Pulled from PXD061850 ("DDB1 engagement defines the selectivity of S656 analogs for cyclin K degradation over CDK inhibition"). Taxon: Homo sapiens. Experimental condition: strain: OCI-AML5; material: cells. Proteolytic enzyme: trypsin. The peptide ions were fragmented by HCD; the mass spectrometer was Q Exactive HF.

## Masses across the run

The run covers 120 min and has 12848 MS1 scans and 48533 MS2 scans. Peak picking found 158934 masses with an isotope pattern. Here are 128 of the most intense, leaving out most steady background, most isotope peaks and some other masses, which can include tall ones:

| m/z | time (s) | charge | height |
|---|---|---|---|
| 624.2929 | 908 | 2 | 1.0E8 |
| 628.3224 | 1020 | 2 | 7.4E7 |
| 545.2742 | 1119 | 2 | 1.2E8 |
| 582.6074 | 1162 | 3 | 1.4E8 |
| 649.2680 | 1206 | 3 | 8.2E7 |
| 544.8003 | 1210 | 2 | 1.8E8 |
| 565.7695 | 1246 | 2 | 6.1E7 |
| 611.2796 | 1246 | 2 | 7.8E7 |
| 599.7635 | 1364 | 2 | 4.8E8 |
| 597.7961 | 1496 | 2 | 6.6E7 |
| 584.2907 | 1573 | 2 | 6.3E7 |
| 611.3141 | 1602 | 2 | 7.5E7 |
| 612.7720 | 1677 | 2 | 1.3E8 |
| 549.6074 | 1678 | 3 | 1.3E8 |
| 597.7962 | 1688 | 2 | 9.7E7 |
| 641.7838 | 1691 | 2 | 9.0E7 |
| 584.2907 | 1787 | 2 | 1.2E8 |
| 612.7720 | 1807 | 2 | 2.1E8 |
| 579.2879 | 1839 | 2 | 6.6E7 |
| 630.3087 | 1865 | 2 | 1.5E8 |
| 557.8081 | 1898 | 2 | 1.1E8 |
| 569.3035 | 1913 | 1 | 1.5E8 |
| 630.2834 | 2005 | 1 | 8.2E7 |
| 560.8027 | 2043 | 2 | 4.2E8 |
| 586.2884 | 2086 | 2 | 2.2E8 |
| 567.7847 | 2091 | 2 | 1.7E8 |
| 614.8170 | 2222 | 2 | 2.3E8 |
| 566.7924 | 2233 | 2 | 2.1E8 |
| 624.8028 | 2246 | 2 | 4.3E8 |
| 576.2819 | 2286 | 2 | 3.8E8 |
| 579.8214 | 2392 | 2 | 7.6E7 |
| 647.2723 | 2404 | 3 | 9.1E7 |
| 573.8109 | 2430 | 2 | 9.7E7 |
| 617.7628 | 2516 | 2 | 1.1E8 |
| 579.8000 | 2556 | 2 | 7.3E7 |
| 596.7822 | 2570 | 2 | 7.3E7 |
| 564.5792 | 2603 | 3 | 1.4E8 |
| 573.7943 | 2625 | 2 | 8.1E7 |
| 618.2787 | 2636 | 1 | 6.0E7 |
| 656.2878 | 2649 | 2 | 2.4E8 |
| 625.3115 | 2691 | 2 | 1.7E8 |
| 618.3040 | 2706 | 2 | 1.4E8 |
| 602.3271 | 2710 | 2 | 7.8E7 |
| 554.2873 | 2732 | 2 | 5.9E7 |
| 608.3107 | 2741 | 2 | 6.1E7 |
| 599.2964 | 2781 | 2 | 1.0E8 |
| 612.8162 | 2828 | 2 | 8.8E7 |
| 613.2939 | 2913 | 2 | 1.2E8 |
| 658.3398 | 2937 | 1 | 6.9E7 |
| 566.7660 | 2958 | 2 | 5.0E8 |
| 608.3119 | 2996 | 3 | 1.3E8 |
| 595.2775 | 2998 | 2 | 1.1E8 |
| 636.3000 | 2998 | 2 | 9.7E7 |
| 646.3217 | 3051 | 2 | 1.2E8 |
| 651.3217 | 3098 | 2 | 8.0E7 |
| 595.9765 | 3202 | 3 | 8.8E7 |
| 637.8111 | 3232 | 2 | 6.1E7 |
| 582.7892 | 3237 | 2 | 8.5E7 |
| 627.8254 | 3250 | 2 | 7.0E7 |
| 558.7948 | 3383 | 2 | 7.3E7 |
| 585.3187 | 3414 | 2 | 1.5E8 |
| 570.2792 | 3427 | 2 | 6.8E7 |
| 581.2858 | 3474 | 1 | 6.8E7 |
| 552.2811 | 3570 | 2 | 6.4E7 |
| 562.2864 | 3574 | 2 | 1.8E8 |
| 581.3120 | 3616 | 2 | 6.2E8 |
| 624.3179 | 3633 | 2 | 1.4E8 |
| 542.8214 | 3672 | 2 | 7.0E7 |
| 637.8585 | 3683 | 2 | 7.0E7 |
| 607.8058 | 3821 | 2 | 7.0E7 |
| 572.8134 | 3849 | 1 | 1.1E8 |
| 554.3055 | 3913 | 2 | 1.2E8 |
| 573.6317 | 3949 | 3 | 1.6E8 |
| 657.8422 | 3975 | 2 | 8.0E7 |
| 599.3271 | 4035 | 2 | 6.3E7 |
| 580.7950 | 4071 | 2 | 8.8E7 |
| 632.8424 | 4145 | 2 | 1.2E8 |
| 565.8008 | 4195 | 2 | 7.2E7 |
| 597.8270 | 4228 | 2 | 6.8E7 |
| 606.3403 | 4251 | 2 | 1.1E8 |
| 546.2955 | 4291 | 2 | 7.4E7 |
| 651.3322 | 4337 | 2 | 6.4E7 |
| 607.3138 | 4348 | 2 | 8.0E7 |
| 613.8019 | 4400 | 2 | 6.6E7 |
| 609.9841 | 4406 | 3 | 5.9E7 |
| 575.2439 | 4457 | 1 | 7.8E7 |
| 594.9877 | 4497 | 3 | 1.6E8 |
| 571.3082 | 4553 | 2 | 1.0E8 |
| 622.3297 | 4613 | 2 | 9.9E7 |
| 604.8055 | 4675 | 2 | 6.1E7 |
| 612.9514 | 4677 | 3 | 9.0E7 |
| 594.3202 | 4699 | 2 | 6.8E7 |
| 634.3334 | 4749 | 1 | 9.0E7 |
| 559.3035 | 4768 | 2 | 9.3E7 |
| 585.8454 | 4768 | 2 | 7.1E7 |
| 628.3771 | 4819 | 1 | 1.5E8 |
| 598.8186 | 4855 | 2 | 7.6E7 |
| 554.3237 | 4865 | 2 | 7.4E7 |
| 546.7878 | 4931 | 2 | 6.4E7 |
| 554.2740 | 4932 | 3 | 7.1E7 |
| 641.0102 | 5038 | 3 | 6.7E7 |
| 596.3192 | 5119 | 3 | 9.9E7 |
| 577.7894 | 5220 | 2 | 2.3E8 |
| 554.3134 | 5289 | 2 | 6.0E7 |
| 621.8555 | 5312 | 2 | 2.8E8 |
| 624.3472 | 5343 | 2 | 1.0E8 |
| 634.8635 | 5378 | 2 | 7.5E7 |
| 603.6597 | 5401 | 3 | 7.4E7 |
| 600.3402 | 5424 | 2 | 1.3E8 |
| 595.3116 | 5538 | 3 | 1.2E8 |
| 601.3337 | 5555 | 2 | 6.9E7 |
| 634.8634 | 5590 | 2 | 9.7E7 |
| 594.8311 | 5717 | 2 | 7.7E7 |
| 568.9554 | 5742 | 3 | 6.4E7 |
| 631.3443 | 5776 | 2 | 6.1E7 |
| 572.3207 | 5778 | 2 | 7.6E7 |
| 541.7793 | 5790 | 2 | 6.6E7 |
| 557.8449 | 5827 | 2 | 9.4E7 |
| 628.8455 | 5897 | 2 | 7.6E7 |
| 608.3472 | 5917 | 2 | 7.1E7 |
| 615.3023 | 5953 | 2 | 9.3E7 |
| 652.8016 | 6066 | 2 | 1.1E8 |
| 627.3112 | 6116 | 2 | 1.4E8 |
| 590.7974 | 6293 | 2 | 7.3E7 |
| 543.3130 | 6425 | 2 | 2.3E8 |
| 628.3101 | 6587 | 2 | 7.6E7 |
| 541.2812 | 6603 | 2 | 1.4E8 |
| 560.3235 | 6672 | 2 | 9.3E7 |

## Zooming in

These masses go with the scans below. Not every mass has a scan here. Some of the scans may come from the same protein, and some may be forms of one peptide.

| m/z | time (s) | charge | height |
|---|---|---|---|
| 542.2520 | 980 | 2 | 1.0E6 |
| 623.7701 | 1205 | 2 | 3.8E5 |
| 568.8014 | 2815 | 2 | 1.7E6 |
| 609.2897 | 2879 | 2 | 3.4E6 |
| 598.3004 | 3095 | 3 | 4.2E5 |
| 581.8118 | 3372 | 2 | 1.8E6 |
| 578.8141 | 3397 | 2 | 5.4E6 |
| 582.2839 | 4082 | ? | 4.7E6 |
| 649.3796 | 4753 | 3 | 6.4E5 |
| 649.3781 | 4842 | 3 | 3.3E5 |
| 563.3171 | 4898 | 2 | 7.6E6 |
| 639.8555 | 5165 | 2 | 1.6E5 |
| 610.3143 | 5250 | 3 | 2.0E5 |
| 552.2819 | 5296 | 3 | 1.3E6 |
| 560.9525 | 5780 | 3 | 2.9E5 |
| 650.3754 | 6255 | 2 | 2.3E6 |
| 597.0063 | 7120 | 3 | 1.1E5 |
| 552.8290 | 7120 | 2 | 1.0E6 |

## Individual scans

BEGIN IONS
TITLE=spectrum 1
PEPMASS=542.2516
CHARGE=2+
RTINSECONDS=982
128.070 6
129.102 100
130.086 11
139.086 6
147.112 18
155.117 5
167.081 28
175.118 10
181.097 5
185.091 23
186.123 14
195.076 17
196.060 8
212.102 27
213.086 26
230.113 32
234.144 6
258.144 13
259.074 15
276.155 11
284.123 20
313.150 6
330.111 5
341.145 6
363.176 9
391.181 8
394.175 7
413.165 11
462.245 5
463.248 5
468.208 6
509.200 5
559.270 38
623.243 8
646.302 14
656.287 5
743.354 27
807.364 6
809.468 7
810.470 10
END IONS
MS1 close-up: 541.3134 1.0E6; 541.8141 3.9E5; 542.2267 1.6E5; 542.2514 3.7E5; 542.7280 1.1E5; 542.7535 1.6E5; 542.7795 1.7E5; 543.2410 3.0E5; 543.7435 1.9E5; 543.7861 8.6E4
Peak identities:
mz,ion
147.112,y1
276.155,y2
391.181,y3
559.270,y5
646.302,y6
743.354,y7
213.086,b2
341.145,b3
129.102,y1-H2O
130.086,y1-NH3
258.144,y2-H2O
363.176,y7-H2O++
195.076,b2-H2O
128.070,a1
185.091,a2
313.150,a3
284.123,internal-PAD
413.165,internal-PADE
468.208,internal-PSPAD
Peptide call: (+26.02)-EGQPSPADEK
Match confidence: 85%
Competing matches: none close
Source protein: Vacuolar protein sorting-associated protein 4B (VPS4B, O75351)

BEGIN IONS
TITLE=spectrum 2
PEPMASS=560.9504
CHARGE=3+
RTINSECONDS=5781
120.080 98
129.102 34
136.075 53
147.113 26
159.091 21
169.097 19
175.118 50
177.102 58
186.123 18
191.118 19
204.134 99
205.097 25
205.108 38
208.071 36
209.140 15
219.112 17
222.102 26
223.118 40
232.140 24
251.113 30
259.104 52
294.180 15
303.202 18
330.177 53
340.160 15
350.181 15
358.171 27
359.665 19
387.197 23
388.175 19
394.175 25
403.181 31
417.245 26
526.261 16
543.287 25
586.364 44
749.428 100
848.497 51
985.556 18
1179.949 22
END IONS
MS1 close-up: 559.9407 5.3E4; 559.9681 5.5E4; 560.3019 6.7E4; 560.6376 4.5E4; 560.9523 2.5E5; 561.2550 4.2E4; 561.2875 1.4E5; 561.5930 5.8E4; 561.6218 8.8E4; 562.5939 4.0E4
Peak identities:
mz,ion
175.118,y1
586.364,y5
749.428,y6
848.497,y7
985.556,y8
251.113,b2
350.181,b3
223.118,a2
136.075,immonium Y
159.091,immonium W
Peptide call: (+26.02)-SHVC(+57.02)WHVYGLLQR
Match confidence: 70%
Competing matches: none close
Source protein: N-alpha-acetyltransferase 15, NatA auxiliary subunit (NAA15, Q9BXJ9) (or a close relative), if the peptide is right

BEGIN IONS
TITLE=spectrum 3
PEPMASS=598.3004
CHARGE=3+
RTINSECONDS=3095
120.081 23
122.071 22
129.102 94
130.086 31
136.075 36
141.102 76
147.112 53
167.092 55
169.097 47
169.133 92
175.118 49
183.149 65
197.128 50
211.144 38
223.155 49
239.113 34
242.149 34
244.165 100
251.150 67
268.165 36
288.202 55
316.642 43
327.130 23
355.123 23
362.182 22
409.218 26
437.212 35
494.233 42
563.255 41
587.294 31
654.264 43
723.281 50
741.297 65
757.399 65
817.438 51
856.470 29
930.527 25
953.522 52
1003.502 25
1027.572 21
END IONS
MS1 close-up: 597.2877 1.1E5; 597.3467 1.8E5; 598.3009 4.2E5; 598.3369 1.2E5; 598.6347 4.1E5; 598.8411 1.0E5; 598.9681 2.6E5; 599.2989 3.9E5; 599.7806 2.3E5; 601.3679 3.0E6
Peak identities:
mz,ion
147.112,y1
587.294,y5
757.399,y7
856.470,y8
953.522,y9
251.150,b2
437.212,b4
494.233,b5
654.264,b6
741.297,b7
129.102,y1-H2O
130.086,y1-NH3
362.182,b3-H2O
723.281,b7-H2O
223.155,a2
409.218,a4
268.165,internal-PVA
Peptide call: HLEGGC(+57.02)SVPVAVHTAMK
Match confidence: 99%
Competing matches: none close
Source protein: Porphobilinogen deaminase (HMBS, P08397)

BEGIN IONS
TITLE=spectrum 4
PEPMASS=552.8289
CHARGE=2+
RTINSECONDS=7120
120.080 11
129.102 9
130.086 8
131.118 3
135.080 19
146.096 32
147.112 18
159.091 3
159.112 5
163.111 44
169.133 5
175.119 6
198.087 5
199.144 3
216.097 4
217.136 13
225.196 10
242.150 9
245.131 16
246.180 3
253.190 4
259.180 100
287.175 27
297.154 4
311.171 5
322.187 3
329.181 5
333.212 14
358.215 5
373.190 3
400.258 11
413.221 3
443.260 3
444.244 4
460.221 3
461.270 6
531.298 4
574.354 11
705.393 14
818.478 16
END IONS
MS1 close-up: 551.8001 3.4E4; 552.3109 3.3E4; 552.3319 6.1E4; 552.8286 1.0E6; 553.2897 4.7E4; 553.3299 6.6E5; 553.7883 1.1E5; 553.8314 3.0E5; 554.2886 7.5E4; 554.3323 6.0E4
Peak identities:
mz,ion
147.112,y1
246.180,y2
333.212,y3
461.270,y4
574.354,y5
705.393,y6
818.478,y7
287.175,b2
400.258,b3
531.298,b4
129.102,y1-H2O
130.086,y1-NH3
443.260,y4-H2O
444.244,y4-NH3
146.096,a1
259.180,a2
198.087,internal-QS-H2O
216.097,internal-QS
217.136,internal-LM-CO
242.150,internal-LQ
245.131,internal-LM
311.171,internal-LQS-H2O
329.181,internal-LQS
358.215,internal-LLM
373.190,internal-MLQ
460.221,internal-MLQS
120.080,immonium F
Peptide call: (+26.02)-FLLMLQSVK
Match confidence: 85%
Competing matches: none close
Source protein: N-alpha-acetyltransferase 15, NatA auxiliary subunit (NAA15, Q9BXJ9) (or a close relative)

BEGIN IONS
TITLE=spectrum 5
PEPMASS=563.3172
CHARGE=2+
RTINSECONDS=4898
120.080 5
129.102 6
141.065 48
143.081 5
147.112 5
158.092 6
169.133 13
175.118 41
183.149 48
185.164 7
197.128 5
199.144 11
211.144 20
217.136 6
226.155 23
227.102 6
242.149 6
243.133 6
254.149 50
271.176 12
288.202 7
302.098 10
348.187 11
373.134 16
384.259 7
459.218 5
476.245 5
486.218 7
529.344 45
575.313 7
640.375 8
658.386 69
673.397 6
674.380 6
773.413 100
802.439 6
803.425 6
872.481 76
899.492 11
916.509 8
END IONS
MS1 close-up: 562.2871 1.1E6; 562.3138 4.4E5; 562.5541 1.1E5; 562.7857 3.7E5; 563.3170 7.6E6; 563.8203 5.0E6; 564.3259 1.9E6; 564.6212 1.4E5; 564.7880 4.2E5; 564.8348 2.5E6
Peak identities:
mz,ion
175.118,y1
288.202,y2
529.344,y5
658.386,y6
773.413,y7
872.481,y8
141.065,b2
254.149,b3
158.092,y1-NH3
271.176,y2-NH3
384.259,y3-NH3
640.375,y6-H2O
226.155,a3
242.149,internal-GAL
302.098,internal-DEG
373.134,internal-DEGA
Peptide call: (+26.02)-GGIVDEGALLR
Match confidence: 90%
Competing matches: none close
Source protein: D-3-phosphoglycerate dehydrogenase (PHGDH, O43175)

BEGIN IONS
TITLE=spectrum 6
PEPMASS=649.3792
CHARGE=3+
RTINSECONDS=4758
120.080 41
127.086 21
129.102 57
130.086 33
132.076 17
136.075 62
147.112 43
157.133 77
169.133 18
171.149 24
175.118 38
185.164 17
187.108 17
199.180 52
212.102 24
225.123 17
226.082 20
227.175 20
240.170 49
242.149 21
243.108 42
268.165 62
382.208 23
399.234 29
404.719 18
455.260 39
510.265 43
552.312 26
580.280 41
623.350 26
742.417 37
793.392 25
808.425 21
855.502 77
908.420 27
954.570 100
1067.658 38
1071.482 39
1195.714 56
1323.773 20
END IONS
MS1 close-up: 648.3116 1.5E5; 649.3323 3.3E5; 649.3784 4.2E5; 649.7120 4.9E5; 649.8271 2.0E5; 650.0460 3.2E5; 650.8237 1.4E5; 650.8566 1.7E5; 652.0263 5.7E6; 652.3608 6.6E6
Peak identities:
mz,ion
147.112,y1
742.417,y6
855.502,y7
954.570,y8
1067.658,y9
1195.714,y11
1323.773,y12
268.165,b2
382.208,b3
510.265,b4
623.350,b5
808.425,b7
129.102,y1-H2O
130.086,y1-NH3
240.170,a2
212.102,internal-PN
242.149,internal-QL
243.108,internal-QN
399.234,internal-IER
Peptide call: (+26.02)-LQNQLQGAIVIERPNVK
Match confidence: 90%
Competing matches: none close
Source protein: Vacuolar protein sorting-associated protein 4B (VPS4B, O75351)

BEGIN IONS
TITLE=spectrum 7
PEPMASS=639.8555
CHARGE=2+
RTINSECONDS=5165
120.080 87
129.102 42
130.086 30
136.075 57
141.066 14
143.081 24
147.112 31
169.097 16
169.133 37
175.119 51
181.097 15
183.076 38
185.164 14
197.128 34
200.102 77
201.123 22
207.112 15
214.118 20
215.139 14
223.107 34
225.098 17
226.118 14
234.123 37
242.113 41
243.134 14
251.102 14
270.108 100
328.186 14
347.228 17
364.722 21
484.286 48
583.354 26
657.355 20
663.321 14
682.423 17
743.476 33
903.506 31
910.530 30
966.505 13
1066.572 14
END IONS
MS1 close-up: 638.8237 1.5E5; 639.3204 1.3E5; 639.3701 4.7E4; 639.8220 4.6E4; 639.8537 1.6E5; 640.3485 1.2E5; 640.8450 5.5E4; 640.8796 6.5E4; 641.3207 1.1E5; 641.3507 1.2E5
Peak identities:
mz,ion
147.112,y1
347.228,y3
484.286,y4
583.354,y5
682.423,y6
910.530,y8
141.066,b1
270.108,b2
129.102,y1-H2O
130.086,y1-NH3
242.113,a2
328.186,internal-VDL
Peptide call: (+26.02)-NEVDLVVHSLK
Match confidence: 85%
Competing matches: none close
Source protein: Porphobilinogen deaminase (HMBS, P08397)

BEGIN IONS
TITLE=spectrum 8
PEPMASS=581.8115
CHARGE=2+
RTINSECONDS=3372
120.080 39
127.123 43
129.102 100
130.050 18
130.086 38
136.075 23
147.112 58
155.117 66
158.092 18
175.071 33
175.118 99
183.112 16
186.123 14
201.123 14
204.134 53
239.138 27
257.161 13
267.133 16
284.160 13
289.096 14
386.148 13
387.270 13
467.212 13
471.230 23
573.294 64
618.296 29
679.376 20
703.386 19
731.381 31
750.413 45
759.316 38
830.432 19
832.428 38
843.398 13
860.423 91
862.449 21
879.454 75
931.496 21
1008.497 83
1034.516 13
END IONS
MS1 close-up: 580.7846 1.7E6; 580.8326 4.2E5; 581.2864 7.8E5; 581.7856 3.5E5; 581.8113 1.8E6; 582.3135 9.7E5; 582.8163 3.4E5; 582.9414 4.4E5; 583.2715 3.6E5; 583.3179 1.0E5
Peak identities:
mz,ion
175.118,y1
387.270,y3
679.376,y5
750.413,y6
879.454,y7
1008.497,y8
155.117,b1
284.160,b2
158.092,y1-NH3
257.161,y2-NH3
267.133,b2-NH3
467.212,b4-NH3
759.316,b6-NH3
127.123,a1
573.294,precursor-NH3++
136.075,immonium Y
Peptide call: (+26.02)-KEEAYELVR
Match confidence: 90%
Competing matches: none close
Source protein: N-alpha-acetyltransferase 15, NatA auxiliary subunit (NAA15, Q9BXJ9)

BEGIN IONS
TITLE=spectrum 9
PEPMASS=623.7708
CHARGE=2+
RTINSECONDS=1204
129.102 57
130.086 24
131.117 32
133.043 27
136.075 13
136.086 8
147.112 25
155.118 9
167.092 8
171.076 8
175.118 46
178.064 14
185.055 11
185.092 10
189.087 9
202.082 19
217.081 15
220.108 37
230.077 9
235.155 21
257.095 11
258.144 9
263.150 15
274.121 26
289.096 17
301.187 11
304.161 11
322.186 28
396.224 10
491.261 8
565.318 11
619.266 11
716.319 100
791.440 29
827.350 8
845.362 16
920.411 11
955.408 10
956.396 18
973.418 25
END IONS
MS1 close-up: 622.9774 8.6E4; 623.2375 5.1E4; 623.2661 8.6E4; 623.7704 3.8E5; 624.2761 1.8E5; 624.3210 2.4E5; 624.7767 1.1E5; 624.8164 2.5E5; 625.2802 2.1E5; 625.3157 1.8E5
Peak identities:
mz,ion
175.118,y1
304.161,y2
619.266,y5
716.319,y6
845.362,y7
973.418,y8
274.121,b2
827.350,y7-H2O
955.408,y8-H2O
956.396,y8-NH3
133.043,immonium C(cam)
Peptide call: LC(+57.02)QEPGEEER
Match confidence: 99%
Competing matches: none close
Source protein: SHC SH2 domain-binding protein 1 (SHCBP1, Q8NEM2)

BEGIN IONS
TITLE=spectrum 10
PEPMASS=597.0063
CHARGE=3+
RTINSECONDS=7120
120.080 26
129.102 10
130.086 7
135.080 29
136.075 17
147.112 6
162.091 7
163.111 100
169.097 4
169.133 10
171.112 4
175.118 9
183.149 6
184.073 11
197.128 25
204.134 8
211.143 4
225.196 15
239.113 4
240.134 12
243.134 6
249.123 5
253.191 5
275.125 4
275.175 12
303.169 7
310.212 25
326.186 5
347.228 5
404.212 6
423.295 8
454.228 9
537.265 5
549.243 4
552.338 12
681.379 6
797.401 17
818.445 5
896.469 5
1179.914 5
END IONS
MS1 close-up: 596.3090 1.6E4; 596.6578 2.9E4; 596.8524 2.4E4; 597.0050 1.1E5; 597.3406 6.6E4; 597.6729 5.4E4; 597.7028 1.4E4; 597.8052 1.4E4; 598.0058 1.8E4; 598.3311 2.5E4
Peak identities:
mz,ion
147.112,y1
347.228,y3
797.401,y7
896.469,y8
197.128,b2
310.212,b3
423.295,b4
552.338,b5
681.379,b6
129.102,y1-H2O
130.086,y1-NH3
169.133,a2
136.075,immonium Y
Peptide call: (+26.02)-VAIIEELVVGYETSLK
Match confidence: 85%
Competing matches: none close
Source protein: N-alpha-acetyltransferase 15, NatA auxiliary subunit (NAA15, Q9BXJ9)

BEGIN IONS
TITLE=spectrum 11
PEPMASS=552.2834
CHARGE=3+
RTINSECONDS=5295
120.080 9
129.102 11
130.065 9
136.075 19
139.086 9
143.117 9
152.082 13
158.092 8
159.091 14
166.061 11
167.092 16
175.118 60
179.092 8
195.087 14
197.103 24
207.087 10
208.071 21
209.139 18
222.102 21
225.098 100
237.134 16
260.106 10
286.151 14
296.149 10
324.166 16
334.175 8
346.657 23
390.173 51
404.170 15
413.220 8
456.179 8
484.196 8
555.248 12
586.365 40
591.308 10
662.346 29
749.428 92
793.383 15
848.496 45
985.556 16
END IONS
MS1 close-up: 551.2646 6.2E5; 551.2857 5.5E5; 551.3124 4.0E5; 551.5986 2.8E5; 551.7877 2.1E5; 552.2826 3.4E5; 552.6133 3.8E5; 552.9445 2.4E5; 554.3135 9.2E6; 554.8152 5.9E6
Peak identities:
mz,ion
175.118,y1
586.365,y5
749.428,y6
848.496,y7
985.556,y8
225.098,b2
324.166,b3
484.196,b4
404.170,b6++
158.092,y1-NH3
286.151,y2-NH3
207.087,b2-H2O
197.103,a2
209.139,internal-HV-CO
237.134,internal-HV
260.106,internal-VC(+57.02)
334.175,internal-YGL
136.075,immonium Y
159.091,immonium W
Peptide call: SHVC(+57.02)WHVYGLLQR
Match confidence: 99%
Competing matches: none close
Source protein: N-alpha-acetyltransferase 15, NatA auxiliary subunit (NAA15, Q9BXJ9) (or a close relative)

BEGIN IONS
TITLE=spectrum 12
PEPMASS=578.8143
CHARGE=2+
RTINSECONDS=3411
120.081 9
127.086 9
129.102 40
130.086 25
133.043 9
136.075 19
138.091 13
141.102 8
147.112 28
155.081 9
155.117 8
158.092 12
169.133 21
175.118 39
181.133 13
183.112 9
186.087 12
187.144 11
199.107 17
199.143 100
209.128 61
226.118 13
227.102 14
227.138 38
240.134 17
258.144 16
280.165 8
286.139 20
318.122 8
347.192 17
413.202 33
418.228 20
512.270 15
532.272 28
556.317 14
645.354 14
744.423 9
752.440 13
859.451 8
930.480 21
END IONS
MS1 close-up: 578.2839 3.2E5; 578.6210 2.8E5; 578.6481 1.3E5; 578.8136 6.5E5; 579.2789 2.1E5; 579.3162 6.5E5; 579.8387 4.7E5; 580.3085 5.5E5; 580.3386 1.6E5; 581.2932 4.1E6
Peak identities:
mz,ion
147.112,y1
347.192,y3
418.228,y4
532.272,y5
645.354,y6
744.423,y7
859.451,y8
930.480,y9
227.138,b2
413.202,b4
512.270,b5
129.102,y1-H2O
130.086,y1-NH3
258.144,y2-H2O
209.128,b2-H2O
280.165,b3-H2O
199.143,a2
158.092,internal-NA-CO
186.087,internal-NA
286.139,internal-ADV
Peptide call: (+26.02)-VTADVINAAEK
Match confidence: 90%
Competing matches: none close
Source protein: D-3-phosphoglycerate dehydrogenase (PHGDH, O43175)

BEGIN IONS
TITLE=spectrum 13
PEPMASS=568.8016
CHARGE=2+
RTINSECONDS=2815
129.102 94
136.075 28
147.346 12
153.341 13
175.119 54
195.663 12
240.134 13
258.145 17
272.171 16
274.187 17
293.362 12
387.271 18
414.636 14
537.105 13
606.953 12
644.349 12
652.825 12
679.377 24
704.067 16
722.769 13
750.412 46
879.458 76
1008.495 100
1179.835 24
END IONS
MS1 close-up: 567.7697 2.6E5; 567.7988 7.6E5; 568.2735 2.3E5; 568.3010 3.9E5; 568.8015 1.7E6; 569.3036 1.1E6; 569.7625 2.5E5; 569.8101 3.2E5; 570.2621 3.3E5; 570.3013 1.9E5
Compared with scan 8, this peptide measures about 26.02 Da lighter. The peaks in common include scan 8's y1, y3, y5, y6, y7 and y8. Moved by the same mass: scan 8's b2 to 258.145.
Peak identities:
mz,ion
175.119,y1
274.187,y2
387.271,y3
679.377,y5
750.412,y6
879.458,y7
1008.495,y8
258.145,b2
240.134,b2-H2O
136.075,immonium Y
Peptide call: KEEAYELVR
Match confidence: 99%
Competing matches: none close
Source protein: N-alpha-acetyltransferase 15, NatA auxiliary subunit (NAA15, Q9BXJ9)

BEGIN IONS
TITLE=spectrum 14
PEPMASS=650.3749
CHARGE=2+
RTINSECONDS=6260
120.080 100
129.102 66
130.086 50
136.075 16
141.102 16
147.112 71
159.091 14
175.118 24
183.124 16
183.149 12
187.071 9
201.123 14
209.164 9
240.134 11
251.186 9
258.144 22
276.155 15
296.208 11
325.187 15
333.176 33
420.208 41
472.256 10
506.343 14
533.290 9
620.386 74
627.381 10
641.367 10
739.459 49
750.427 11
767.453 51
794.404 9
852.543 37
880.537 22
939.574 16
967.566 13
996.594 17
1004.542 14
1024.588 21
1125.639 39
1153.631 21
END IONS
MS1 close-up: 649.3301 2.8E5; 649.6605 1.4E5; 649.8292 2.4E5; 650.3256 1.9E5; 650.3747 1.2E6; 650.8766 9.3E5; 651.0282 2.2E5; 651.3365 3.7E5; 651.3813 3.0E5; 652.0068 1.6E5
Peak identities:
mz,ion
147.112,y1
276.155,y2
333.176,y3
420.208,y4
533.290,y5
794.404,y7
1004.542,y9
183.124,b1
296.208,b2
506.343,b4
620.386,b5
767.453,b6
880.537,b7
967.566,b8
1024.588,b9
1153.631,b10
129.102,y1-H2O
130.086,y1-NH3
258.144,y2-H2O
750.427,b6-NH3
739.459,a6
852.543,a7
939.574,a8
996.594,a9
1125.639,a10
641.367,precursor-H2O++
187.071,internal-GE
201.123,internal-LS
325.187,internal-PLN
472.256,internal-PLNF
120.080,immonium F
Peptide call: (+26.02)-RLPLNFLSGEK
Match confidence: 85%
Competing matches: none close
Source protein: N-alpha-acetyltransferase 15, NatA auxiliary subunit (NAA15, Q9BXJ9)

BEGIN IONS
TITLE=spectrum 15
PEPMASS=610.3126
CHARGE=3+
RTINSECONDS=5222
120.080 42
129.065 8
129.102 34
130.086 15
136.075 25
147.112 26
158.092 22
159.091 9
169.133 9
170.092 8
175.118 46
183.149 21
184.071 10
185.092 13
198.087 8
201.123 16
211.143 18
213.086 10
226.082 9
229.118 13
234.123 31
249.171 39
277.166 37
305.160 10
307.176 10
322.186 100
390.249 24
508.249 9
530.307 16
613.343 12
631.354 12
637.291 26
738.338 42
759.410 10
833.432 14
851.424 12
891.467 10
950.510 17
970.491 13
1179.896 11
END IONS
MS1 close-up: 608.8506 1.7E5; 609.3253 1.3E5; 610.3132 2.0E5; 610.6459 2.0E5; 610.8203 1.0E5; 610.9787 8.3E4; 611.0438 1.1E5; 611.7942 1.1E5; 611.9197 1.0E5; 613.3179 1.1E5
Peak identities:
mz,ion
175.118,y1
322.186,y2
508.249,y4
637.291,y5
738.338,y6
851.424,y7
277.166,b2
390.249,b3
891.467,b8
158.092,y1-NH3
305.160,y2-NH3
530.307,b5-H2O
631.354,b6-H2O
759.410,b7-H2O
249.171,a2
201.123,internal-SL
120.080,immonium F
Peptide call: (+26.02)-LHLGTTQNSLTEADFR
Match confidence: 90%
Competing matches: none close
Source protein: Vacuolar protein sorting-associated protein 4B (VPS4B, O75351)

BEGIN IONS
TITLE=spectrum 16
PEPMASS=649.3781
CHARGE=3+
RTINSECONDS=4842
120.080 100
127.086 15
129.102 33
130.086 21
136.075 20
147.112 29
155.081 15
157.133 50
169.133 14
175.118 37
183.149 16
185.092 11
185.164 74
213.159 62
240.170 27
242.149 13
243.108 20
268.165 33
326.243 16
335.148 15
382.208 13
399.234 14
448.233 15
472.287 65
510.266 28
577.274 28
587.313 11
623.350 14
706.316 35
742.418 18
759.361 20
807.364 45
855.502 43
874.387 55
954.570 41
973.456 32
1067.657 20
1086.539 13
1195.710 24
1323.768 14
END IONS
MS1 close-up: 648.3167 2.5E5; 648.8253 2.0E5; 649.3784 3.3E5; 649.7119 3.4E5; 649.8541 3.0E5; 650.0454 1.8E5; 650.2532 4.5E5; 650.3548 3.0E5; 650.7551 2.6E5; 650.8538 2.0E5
Same precursor as scan 6. Recurring here: that scan's b5, y1, y6, y7, y8, y9, y11 and y12.
Peak identities:
mz,ion
147.112,y1
742.418,y6
855.502,y7
954.570,y8
1067.657,y9
1195.710,y11
1323.768,y12
268.165,b2
382.208,b3
510.266,b4
623.350,b5
129.102,y1-H2O
130.086,y1-NH3
240.170,a2
242.149,internal-GAI
326.243,internal-IVI
399.234,internal-IER
Peptide call: (+26.02)-LQNQLQGAIVIERPNVK
Match confidence: 90%
Competing matches: none close
Source protein: Vacuolar protein sorting-associated protein 4B (VPS4B, O75351)

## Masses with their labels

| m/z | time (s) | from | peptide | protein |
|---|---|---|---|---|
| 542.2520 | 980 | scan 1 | (+26.02)-EGQPSPADEK | VPS4B |
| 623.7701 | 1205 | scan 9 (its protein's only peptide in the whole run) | LC(+57.02)QEPGEEER | SHCBP1 (rests on one peptide) |
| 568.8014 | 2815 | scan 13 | KEEAYELVR | NAA15 |
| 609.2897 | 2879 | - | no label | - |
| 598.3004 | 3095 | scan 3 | HLEGGC(+57.02)SVPVAVHTAMK | HMBS |
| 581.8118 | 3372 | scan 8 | (+26.02)-KEEAYELVR | NAA15 |
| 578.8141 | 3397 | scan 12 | (+26.02)-VTADVINAAEK | PHGDH |
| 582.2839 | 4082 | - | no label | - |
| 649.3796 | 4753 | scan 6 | (+26.02)-LQNQLQGAIVIERPNVK | VPS4B |
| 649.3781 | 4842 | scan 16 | (+26.02)-LQNQLQGAIVIERPNVK | VPS4B |
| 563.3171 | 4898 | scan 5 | (+26.02)-GGIVDEGALLR | PHGDH |
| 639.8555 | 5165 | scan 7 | (+26.02)-NEVDLVVHSLK | HMBS |
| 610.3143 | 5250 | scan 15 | (+26.02)-LHLGTTQNSLTEADFR | VPS4B |
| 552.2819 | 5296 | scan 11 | SHVC(+57.02)WHVYGLLQR | NAA15 (or a close relative) |
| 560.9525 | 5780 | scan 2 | (+26.02)-SHVC(+57.02)WHVYGLLQR (uncertain) | NAA15 (or a close relative), if the peptide is right |
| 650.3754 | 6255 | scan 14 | (+26.02)-RLPLNFLSGEK | NAA15 |
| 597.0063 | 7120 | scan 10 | (+26.02)-VAIIEELVVGYETSLK | NAA15 |
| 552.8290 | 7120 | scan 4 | (+26.02)-FLLMLQSVK | NAA15 (or a close relative) |

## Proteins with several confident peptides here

- Scans 1, 6, 15 and 16: 3 peptides of Vacuolar protein sorting-associated protein 4B (VPS4B, O75351). These scans cover residues 89-98, 116-132 and 312-327 of its 444 residues.
- Scans 3 and 7: 2 peptides of Porphobilinogen deaminase (HMBS, P08397). These scans cover residues 88-98 and 256-272 of its 361 residues.
- Scans 4, 8, 10, 11, 13 and 14: 5 peptides of N-alpha-acetyltransferase 15, NatA auxiliary subunit (NAA15, Q9BXJ9). These scans cover residues 62-70, 79-91, 295-305, 339-354 and 688-696 of its 866 residues. 2 of the peptides could also come from a close relative. Scan 2 may belong here too.
- Scans 5 and 12: 2 peptides of D-3-phosphoglycerate dehydrogenase (PHGDH, O43175). These scans cover residues 59-69 and 237-247 of its 533 residues.